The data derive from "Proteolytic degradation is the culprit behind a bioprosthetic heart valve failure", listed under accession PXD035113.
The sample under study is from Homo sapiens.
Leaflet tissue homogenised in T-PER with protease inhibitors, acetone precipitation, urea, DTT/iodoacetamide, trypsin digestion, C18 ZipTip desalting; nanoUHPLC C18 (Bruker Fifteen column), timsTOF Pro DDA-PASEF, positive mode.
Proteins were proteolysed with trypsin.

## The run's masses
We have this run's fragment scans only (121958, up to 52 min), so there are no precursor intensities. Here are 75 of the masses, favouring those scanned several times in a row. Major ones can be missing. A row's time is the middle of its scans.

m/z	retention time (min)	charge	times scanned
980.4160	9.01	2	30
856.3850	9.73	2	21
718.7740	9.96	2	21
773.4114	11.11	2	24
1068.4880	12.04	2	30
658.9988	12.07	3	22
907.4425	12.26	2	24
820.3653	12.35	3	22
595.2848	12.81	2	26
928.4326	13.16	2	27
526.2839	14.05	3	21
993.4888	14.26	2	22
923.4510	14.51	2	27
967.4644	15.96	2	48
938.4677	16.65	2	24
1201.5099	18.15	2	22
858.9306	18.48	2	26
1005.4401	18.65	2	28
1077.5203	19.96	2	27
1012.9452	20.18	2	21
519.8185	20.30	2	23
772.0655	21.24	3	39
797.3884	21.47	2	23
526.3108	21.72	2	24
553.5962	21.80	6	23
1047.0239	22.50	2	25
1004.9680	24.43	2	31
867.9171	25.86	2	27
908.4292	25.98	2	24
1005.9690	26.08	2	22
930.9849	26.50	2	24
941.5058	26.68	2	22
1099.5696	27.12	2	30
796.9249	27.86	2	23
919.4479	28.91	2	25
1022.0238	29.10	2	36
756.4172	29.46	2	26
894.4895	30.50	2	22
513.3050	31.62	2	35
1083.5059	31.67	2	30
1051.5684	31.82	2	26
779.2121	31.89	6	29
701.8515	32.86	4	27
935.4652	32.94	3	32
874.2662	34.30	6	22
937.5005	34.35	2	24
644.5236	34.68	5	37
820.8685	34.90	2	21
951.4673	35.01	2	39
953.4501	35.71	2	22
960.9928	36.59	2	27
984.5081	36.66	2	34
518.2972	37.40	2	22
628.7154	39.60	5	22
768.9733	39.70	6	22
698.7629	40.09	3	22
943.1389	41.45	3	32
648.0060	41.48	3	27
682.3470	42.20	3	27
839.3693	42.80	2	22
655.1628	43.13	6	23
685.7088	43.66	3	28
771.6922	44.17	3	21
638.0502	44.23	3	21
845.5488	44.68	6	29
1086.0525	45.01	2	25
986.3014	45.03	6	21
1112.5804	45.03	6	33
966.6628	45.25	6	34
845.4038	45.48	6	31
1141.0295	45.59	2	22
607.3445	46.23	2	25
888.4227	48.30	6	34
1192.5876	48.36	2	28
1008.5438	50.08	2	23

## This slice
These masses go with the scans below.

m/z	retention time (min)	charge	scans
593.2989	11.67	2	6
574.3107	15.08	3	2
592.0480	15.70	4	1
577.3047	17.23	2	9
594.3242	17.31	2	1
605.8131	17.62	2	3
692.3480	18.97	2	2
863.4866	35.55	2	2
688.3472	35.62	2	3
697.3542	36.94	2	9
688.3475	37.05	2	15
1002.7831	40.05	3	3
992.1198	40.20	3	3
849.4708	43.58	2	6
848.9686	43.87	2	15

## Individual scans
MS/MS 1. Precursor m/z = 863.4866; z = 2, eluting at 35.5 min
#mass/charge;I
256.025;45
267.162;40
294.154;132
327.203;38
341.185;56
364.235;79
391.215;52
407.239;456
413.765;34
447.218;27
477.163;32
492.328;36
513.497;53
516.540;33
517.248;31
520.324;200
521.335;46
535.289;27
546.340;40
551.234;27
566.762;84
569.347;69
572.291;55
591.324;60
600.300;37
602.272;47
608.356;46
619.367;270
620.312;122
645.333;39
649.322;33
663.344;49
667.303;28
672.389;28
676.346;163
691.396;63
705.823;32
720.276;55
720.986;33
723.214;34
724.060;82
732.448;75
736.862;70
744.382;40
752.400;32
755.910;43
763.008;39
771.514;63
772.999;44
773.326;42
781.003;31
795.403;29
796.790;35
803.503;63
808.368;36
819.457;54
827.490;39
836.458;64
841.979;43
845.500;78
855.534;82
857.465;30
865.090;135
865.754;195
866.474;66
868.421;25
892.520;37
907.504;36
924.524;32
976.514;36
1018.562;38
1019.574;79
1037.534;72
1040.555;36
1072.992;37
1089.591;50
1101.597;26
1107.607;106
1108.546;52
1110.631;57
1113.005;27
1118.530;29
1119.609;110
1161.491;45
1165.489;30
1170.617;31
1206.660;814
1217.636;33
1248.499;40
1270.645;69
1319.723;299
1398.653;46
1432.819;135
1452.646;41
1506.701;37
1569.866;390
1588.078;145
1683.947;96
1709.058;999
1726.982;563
Fragment ions:
  294.15 y2+ +M(+15.99)K
  407.24 y3+ +L
  520.32 y4+ +I
  892.52 y7+ +FPK
  1569.87 y13+
  1206.66 b10+
  1319.72 b11+ +I
  1432.82 b12+ +L
Putative peptide: RPSKPHMFPKILM(+15.99)K
Confidence: leaning, 80%

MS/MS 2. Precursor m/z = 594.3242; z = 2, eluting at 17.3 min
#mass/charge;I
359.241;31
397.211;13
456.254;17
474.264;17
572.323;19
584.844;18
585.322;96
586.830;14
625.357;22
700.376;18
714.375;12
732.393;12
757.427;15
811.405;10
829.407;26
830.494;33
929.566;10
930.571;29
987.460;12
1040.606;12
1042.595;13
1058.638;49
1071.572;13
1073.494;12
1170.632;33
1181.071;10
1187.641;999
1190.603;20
Fragment ions:
  359.24 y3+ +ALR
  474.26 y4+ +N(+0.98)
  830.49 y7+ +LSR
  714.38 b6+
  829.41 b7+ +N(+0.98)
  456.25 y4-H2O+
  700.38 y6-NH3+
  811.41 b7-H2O+
  585.32 precursor-H2O++
  1187.64 precursor+
Putative peptide: ELDLSRN(+0.98)ALR
Confidence: tentative, 60%

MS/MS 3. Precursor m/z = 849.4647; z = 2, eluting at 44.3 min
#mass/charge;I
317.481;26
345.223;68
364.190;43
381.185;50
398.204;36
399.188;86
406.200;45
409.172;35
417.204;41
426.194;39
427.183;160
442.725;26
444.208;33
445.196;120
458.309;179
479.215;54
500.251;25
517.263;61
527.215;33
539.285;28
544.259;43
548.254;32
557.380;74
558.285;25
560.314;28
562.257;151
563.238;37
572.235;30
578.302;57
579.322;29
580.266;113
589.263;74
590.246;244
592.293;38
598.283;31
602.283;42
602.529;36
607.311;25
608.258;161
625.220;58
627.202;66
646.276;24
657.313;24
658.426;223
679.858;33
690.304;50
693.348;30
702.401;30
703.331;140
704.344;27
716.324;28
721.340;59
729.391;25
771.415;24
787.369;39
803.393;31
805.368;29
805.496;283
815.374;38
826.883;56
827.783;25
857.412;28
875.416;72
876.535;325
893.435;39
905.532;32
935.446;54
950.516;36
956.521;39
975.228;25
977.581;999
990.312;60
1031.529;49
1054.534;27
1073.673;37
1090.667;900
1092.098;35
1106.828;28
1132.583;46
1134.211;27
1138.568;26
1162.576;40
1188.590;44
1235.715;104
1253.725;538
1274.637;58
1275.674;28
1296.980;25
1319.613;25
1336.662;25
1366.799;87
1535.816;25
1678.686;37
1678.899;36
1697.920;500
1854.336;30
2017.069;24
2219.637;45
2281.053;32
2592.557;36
Fragment ions:
  345.22 y3+ +GIR
  458.31 y4+ +I
  557.38 y5+ +V
  658.43 y6+ +T
  805.50 y7+ +F
  876.54 y8+ +A
  977.58 y9+ +T
  1090.67 y10+ +L
  1253.73 y11+ +Y
  1366.80 y12+ +L
  445.20 b4+
  608.26 b5+ +Y
  721.34 b6+ +L
  893.44 b8+ +TA
  1235.72 y11-H2O+
  427.18 b4-H2O+
  590.25 b5-H2O+
  703.33 b6-H2O+
  805.37 b7-NH3+
  875.42 b8-H2O+
  1336.66 b12-NH3+
  580.27 a5+
  693.35 a6+
  1697.92 precursor+
  364.19 internal-SLY
  479.22 internal-N(+0.98)SLY
Putative peptide: EN(+0.98)SLYLTAFTVIGIR
Confidence: fairly confident, 95%

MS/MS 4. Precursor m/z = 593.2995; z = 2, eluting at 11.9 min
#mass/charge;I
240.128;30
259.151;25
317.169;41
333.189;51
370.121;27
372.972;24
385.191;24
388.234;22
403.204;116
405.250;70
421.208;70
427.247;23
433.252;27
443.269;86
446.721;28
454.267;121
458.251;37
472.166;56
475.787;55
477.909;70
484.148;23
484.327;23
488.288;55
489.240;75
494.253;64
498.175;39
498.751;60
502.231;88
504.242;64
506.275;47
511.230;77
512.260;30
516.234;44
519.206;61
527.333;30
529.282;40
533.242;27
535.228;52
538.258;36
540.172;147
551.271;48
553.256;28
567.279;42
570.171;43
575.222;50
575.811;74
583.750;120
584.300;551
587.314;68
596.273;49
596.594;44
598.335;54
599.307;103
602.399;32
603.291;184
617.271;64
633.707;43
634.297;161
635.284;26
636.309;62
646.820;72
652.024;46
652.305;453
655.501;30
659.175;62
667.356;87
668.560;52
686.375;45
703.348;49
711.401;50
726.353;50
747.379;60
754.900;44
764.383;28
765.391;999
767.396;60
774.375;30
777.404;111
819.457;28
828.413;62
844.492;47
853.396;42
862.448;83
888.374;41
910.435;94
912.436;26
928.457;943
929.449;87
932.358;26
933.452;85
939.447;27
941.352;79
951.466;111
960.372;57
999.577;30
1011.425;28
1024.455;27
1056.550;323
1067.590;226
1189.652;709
Fragment ions:
  333.19 y3+ +ASR
  652.31 y5+ +TW(+31.99)
  765.39 y6+ +L
  928.46 y7+ +Y
  1056.55 y8+ +K
  421.21 b3+ +EKY
  533.24 y4-H2O+
  634.30 y5-H2O+
  635.28 y5-NH3+
  747.38 y6-H2O+
  910.44 y7-H2O+
  403.20 b3-H2O+
  584.30 precursor-H2O++
  405.25 internal-KYL
  596.27 internal-YLTW(+31.99)
Putative peptide: EKYLTW(+31.99)ASR
Confidence: fairly confident, 90%

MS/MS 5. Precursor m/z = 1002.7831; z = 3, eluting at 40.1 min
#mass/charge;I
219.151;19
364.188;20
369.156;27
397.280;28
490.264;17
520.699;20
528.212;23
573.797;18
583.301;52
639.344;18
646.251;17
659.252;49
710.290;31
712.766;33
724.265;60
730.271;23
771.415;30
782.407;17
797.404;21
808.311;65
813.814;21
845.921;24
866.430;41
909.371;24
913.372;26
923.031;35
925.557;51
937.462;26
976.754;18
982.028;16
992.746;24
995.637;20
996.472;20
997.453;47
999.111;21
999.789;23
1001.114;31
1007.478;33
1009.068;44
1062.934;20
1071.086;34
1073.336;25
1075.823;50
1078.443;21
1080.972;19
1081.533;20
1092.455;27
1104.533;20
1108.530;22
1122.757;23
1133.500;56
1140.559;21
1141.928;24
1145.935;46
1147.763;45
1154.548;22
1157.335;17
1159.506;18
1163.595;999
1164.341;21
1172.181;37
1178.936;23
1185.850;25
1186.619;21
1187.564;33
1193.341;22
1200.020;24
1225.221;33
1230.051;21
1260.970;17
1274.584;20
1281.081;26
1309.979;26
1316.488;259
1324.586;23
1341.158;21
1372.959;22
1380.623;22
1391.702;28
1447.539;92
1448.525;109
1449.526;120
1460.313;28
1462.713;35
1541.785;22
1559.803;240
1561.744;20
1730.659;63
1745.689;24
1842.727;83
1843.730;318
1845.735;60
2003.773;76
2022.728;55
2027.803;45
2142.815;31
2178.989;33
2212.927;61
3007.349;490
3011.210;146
Fragment ions: no ion series assigned
Putative peptide: no reliable match

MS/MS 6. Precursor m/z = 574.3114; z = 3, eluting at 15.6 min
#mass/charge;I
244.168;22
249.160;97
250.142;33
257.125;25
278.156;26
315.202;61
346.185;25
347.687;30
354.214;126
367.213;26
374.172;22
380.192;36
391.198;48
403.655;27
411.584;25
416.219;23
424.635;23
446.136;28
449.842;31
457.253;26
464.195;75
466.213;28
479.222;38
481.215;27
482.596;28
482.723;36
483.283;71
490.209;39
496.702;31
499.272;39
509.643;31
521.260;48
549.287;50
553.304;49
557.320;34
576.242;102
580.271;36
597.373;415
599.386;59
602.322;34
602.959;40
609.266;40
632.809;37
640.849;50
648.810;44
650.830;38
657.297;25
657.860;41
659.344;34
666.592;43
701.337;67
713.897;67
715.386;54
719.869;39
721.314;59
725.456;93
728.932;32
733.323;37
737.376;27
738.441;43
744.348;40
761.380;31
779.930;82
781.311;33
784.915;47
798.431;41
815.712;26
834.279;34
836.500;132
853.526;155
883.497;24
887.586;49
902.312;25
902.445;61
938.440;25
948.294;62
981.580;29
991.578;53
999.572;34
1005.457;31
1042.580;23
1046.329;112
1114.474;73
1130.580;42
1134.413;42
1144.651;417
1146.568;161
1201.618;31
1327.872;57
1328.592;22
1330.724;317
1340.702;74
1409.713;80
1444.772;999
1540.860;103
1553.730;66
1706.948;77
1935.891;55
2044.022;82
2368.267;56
Fragment ions:
  244.17 y2+ +PK
  315.20 y3+ +A
  597.37 y6+ +PGK
  725.46 y7+ +K
  853.53 y8+ +Q
  981.58 y9+ +Q
  1144.65 y10+ +Y
  1330.72 y11+ +W
  1444.77 y12+ +N
  391.20 b3+ +YLN
  836.50 y8-NH3+
  374.17 b3-NH3+
  249.16 a2+
  257.13 internal-QQ
  354.21 internal-QKP
  464.20 internal-NWY
Putative peptide: YLNWYQQKPGKAPK
Confidence: confident, 99%

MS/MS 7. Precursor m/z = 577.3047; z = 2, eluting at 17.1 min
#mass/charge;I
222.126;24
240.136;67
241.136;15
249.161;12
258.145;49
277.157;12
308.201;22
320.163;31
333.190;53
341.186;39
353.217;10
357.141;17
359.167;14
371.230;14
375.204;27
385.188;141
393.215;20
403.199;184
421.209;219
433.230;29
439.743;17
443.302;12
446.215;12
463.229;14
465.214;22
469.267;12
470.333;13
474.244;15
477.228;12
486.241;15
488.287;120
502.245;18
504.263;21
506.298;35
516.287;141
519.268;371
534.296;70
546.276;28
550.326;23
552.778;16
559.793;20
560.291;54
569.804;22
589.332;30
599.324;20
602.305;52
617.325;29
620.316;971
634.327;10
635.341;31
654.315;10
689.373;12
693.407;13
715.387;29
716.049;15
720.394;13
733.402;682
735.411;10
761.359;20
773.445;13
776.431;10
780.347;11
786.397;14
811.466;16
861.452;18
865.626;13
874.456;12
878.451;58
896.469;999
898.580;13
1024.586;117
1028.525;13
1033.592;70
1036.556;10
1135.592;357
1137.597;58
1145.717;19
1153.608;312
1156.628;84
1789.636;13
Compared with scan 4, this peptide measures about 31.99 Da lighter. The peaks in common include scan 4's b3+ and y3+. Shifted by that mass: that scan's y5+ to 620.32, y6+ to 733.40, y7+ to 896.47.
Fragment ions:
  333.19 y3+ +ASR
  519.27 y4+ +W
  620.32 y5+ +T
  733.40 y6+ +L
  896.47 y7+ +Y
  258.15 b2+ +EK
  421.21 b3+ +Y
  534.30 b4+ +L
  635.34 b5+ +T
  502.25 y4-NH3+
  602.31 y5-H2O+
  715.39 y6-H2O+
  878.45 y7-H2O+
  240.14 b2-H2O+
  403.20 b3-H2O+
  516.29 b4-H2O+
  617.33 b5-H2O+
  874.46 b7-H2O+
  393.22 a3+
  506.30 a4+
  1153.61 precursor+
  249.16 internal-YL-CO
  277.16 internal-YL
Putative peptide: EKYLTWASR
Confidence: confident, 99%

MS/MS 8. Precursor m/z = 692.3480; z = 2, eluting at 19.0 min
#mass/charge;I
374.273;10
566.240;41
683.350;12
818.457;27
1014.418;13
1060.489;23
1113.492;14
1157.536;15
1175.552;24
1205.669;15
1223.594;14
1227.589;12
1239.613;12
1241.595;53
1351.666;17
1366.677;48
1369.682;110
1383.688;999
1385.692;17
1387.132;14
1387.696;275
Fragment ions:
  818.46 y8+
  1227.59 y11+ +YMD
  566.24 b4+
  683.35 precursor-H2O++
  1383.69 precursor+
Putative peptide: RYMDGMTVGVVR
Confidence: tentative, 60%

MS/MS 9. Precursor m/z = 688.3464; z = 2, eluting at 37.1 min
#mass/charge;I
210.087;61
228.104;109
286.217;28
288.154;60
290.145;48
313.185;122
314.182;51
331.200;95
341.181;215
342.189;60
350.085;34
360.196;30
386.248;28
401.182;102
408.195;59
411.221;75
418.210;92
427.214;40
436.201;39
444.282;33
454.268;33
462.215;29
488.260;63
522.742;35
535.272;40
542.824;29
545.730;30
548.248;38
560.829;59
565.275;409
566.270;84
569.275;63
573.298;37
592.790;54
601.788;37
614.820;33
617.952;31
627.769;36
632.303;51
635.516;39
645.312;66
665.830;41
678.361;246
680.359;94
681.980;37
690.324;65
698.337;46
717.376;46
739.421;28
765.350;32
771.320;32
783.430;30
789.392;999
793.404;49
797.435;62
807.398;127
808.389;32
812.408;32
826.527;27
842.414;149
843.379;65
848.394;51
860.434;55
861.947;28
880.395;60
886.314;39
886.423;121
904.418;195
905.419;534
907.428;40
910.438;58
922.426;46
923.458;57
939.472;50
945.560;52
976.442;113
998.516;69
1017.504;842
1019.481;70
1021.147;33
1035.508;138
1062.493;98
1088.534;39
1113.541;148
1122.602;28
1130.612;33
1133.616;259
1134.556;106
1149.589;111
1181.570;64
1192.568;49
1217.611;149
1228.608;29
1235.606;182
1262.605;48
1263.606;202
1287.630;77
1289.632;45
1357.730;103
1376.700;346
Fragment ions:
  290.15 y2+ +DR
  418.21 y3+ +Q
  565.28 y4+ +F
  678.36 y5+ +L
  807.40 y6+ +E
  922.43 y7+ +D
  1035.51 y8+ +I
  1217.61 y10+ +S(-18.01)I
  341.18 b4+
  454.27 b5+ +I
  698.34 b7+ +DE
  401.18 y3-NH3+
  548.25 y4-NH3+
  789.39 y6-H2O+
  904.42 y7-H2O+
  1017.50 y8-H2O+
  1287.63 y11-NH3+
  210.09 b3-H2O+
  793.40 b8-H2O+
  313.19 a4+
  411.22 internal-S(-18.01)IID
Putative peptide: ASS(-18.01)IIDELFQDR
Confidence: tentative, 60%
Competing matches: AS(-18.01)SIIDELFQDR (doubtful, 20%); ASSIID(-18.01)ELFQDR (doubtful, 5%)
Positional isomers that this scan does not fully resolve.

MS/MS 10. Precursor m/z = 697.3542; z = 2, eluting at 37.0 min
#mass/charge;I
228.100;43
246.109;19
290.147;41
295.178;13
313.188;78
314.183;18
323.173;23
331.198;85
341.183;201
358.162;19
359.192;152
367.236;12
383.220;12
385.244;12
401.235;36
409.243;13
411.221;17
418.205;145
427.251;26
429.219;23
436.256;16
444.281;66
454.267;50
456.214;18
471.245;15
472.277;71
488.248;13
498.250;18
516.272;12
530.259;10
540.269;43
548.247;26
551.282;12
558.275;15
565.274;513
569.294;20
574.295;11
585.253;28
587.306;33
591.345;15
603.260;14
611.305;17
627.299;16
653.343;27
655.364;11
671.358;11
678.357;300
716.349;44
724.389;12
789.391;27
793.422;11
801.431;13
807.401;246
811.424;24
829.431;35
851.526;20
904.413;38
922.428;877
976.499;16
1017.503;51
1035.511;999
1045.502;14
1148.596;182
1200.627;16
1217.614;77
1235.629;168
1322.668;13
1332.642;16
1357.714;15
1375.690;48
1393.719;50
Fragment ions:
  290.15 y2+ +DR
  418.21 y3+ +Q
  565.27 y4+ +F
  678.36 y5+ +L
  807.40 y6+ +E
  922.43 y7+ +D
  1035.51 y8+ +I
  1148.60 y9+ +I
  1235.63 y10+ +S
  1322.67 y11+ +S
  246.11 b3+ +ASS
  359.19 b4+ +I
  472.28 b5+ +I
  587.31 b6+ +D
  716.35 b7+ +E
  829.43 b8+ +L
  976.50 b9+ +F
  548.25 y4-NH3+
  789.39 y6-H2O+
  904.41 y7-H2O+
  1017.50 y8-H2O+
  1217.61 y10-H2O+
  228.10 b3-H2O+
  341.18 b4-H2O+
  454.27 b5-H2O+
  569.29 b6-H2O+
  811.42 b8-H2O+
  331.20 a4+
  444.28 a5+
  801.43 a8+
  358.16 internal-IDE
  471.25 internal-IIDE
Putative peptide: ASSIIDELFQDR
Confidence: confident, 99%

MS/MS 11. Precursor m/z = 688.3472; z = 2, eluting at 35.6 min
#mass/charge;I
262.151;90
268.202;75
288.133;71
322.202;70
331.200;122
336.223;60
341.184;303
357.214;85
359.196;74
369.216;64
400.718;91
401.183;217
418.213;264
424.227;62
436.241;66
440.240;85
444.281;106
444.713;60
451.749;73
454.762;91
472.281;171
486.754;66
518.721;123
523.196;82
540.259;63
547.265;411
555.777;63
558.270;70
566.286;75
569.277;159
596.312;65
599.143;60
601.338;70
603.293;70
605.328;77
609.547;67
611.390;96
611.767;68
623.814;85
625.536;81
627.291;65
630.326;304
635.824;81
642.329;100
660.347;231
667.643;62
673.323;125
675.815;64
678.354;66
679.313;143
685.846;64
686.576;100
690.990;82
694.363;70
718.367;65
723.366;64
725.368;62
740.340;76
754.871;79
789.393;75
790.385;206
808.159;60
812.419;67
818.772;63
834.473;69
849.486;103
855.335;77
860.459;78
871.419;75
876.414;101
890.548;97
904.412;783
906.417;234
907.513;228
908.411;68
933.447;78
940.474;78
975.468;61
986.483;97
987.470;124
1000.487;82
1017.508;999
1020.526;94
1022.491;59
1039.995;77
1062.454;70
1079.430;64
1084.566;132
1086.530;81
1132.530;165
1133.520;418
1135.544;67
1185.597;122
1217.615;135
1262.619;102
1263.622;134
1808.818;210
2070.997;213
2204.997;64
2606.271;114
Fragment ions:
  547.27 y4+
  660.35 y5+ +L
  789.39 y6+ +E
  904.41 y7+ +D
  1017.51 y8+ +I
  1217.62 y10+ +SI
  359.20 b4+
  472.28 b5+ +I
  642.33 y5-H2O+
  1000.49 y8-NH3+
  341.18 b4-H2O+
  1086.53 b10-H2O+
  331.20 a4+
  444.28 a5+
Putative peptide: ASSIIDELFQD(-18.01)R
Confidence: doubtful, 35%

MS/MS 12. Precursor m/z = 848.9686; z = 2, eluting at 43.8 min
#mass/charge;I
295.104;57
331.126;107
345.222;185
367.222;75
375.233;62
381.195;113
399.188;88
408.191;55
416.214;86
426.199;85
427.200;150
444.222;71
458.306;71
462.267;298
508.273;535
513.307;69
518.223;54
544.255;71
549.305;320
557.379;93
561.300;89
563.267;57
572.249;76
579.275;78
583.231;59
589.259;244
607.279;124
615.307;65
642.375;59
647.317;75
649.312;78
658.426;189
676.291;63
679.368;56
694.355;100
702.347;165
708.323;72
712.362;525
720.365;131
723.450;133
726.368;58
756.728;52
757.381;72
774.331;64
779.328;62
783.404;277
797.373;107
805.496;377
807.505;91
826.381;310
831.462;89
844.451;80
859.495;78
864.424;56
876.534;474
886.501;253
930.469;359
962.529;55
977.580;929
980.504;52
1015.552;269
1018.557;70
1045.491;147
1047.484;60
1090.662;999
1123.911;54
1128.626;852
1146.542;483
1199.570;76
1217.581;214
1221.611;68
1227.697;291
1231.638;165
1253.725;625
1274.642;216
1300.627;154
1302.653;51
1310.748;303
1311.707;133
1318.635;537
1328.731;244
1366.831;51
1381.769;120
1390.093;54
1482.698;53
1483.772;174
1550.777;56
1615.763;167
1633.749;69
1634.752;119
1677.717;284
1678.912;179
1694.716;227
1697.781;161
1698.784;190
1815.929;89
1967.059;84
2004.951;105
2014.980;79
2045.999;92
Relative to scan 3, the neutral mass is about 0.99 Da lighter. Recurring here: scan 3's y4+, y5+, y6+, y7+, y8+, y9+, y10+ and y11+. Moved by the same mass: that scan's b5+ to 607.28, b6+ to 720.37.
Fragment ions:
  345.22 y3+ +GIR
  458.31 y4+ +I
  557.38 y5+ +V
  658.43 y6+ +T
  805.50 y7+ +F
  876.53 y8+ +A
  977.58 y9+ +T
  1090.66 y10+ +L
  1253.73 y11+ +Y
  1366.83 y12+ +L
  331.13 b3+ +ENS
  607.28 b5+ +LY
  720.37 b6+ +L
  859.50 y8-NH3+
  426.20 b4-H2O+
  589.26 b5-H2O+
  702.35 b6-H2O+
  1221.61 b11-H2O+
  579.28 a5+
Putative peptide: ENSLYLTAFTVIGIR
Confidence: confident, 99%

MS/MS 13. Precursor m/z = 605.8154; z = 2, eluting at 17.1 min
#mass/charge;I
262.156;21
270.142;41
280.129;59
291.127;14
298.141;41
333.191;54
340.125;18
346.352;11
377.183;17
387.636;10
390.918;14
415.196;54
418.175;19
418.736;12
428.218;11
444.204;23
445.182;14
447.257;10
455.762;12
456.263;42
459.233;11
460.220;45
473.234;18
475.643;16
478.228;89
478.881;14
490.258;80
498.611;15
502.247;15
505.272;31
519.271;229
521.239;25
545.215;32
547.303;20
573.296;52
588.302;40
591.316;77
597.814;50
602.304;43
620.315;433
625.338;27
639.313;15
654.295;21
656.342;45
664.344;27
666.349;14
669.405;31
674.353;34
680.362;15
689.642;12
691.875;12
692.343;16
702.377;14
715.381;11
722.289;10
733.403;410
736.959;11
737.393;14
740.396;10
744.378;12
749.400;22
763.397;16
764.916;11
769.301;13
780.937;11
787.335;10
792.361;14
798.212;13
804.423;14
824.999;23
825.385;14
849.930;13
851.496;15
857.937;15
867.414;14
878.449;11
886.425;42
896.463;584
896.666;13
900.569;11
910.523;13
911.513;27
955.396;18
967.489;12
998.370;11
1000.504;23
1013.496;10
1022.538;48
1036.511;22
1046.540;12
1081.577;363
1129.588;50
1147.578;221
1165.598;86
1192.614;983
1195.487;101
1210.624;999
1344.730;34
Against scan 7, this peptide measures about 57.02 Da heavier. The peaks in common include scan 7's y3+, y4+, y5+, y6+ and y7+. Moved by the same mass: that scan's b3+ to 478.23, b4+ to 591.32.
Fragment ions:
  262.16 y2+ +SR
  333.19 y3+ +A
  519.27 y4+ +W
  620.32 y5+ +T
  733.40 y6+ +L
  896.46 y7+ +Y
  1081.58 y8+ +K(+57.02)
  478.23 b3+ +EK(+57.02)Y
  591.32 b4+ +L
  878.45 b6+ +TW
  1036.51 b8+ +AS
  502.25 y4-NH3+
  602.30 y5-H2O+
  715.38 y6-H2O+
  298.14 b2-NH3+
  460.22 b3-H2O+
  573.30 b4-H2O+
  674.35 b5-H2O+
  1210.62 precursor+
Putative peptide: EK(+57.02)YLTWASR
Confidence: tentative, 60%
Competing matches: E(+57.02)KYLTWASR (doubtful, 10%)
Positional isomers that this scan does not fully resolve.

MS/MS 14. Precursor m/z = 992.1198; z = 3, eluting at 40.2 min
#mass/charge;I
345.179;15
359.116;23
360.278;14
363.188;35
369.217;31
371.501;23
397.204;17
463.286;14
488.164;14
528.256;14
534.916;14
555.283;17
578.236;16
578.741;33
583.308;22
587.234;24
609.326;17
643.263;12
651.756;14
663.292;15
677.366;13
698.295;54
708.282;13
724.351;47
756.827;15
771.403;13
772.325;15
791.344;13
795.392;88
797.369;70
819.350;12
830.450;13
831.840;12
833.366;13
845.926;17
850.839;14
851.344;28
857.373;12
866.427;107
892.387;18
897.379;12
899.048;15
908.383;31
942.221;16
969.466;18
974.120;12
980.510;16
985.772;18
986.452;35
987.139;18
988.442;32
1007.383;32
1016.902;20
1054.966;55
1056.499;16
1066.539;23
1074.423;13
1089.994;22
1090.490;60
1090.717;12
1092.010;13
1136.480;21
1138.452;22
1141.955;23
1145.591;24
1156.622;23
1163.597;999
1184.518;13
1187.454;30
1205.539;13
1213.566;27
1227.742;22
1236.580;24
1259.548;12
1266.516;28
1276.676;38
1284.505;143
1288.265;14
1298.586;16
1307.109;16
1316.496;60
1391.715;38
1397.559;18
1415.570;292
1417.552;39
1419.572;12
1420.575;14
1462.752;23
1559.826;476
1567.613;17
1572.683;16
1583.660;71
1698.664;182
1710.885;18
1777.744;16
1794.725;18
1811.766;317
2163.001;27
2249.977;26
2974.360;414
Fragment ions:
  363.19 y3+ +ESK
  609.33 y5+ +FV
  724.35 y6+ +D
  795.39 y7+ +A
  866.43 y8+ +A
  1066.54 y10+ +SL
  1163.60 y11+ +P
  1276.68 y12+ +L
  1391.72 y13+ +D
  1462.75 y14+ +A
  1559.83 y15+ +P
  845.93 y16++ +M
  698.30 b6+
  797.37 b7+ +V
  578.24 b10++ +END
  1284.51 b11+ +E
  1415.57 b12+ +M
  708.28 b12++
  1583.66 b14+ +PA
  1698.66 b15+ +D
  1811.77 b16+ +L
  1054.97 b19++ +PSL
  1090.49 b20++ +A
  345.18 y3-H2O+
  1145.59 y11-H2O+
  771.40 y15-H2O++
  908.38 b8-H2O+
  1138.45 b10-NH3+
  1266.52 b11-H2O+
  1397.56 b12-H2O+
  1794.73 b16-NH3+
  897.38 b16-H2O++
  986.45 precursor-NH3+++
  2974.36 precursor+
  369.22 internal-PSLA
  488.16 internal-ENDE
  555.28 internal-PSLAAD
Putative peptide: SHC(+57.02)IAEVENDEMPADLPSLAADFVESK
Confidence: confident, 99%

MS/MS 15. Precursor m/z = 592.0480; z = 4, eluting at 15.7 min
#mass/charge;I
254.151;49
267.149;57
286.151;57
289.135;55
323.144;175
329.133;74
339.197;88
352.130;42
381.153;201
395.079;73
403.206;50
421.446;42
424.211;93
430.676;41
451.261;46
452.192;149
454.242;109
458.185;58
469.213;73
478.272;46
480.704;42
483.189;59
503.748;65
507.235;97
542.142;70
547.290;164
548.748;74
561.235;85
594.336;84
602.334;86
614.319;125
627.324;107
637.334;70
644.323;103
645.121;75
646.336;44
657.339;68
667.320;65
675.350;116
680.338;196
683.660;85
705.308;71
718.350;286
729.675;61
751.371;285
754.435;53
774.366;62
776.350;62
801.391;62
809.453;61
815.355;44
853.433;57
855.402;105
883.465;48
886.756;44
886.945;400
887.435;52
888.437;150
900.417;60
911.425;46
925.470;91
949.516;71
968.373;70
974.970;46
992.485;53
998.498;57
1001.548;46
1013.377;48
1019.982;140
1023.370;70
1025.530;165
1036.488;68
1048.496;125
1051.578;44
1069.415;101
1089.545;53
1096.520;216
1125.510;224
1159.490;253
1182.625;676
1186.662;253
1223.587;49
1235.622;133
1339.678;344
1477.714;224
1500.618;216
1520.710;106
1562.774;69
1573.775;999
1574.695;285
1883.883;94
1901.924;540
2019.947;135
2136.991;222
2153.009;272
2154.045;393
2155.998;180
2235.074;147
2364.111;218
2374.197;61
Fragment ions:
  1096.52 y9+
  1339.68 y11+ +SR
  1573.78 y13+ +PH
  886.95 y15++ +AQ
  1901.92 y16+ +E
  1019.98 y17++ +H
  680.34 y17+++
  1048.50 y18++ +G
  2153.01 y19+ +G
  718.35 y19+++
  751.37 y20+++ +V
  289.14 y2-NH3+
  1235.62 y10-NH3+
  1883.88 y16-H2O+
  2235.07 y20-NH3+
  646.34 b7-H2O+
  675.35 b13-NH3++
  381.15 internal-GGHE
  403.21 internal-MASL
Putative peptide: IVGGHEAQPHSRPYMASLQMR
Confidence: leaning, 70%

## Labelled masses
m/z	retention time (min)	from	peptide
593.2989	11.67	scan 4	EKYLTW(+31.99)ASR
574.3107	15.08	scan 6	YLNWYQQKPGKAPK
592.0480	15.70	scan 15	IVGGHEAQPHSRPYMASLQMR (uncertain)
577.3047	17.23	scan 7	EKYLTWASR
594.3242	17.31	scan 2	ELDLSRN(+0.98)ALR (uncertain)
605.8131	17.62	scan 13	EK(+57.02)YLTWASR (uncertain)
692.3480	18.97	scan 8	RYMDGMTVGVVR (uncertain)
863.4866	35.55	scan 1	RPSKPHMFPKILM(+15.99)K (uncertain)
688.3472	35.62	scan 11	ASSIIDELFQD(-18.01)R (only a guess)
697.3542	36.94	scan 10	ASSIIDELFQDR
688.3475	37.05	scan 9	ASS(-18.01)IIDELFQDR (site uncertain)
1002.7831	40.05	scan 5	unknown
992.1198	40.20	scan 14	SHC(+57.02)IAEVENDEMPADLPSLAADFVESK
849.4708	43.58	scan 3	EN(+0.98)SLYLTAFTVIGIR
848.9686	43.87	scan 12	ENSLYLTAFTVIGIR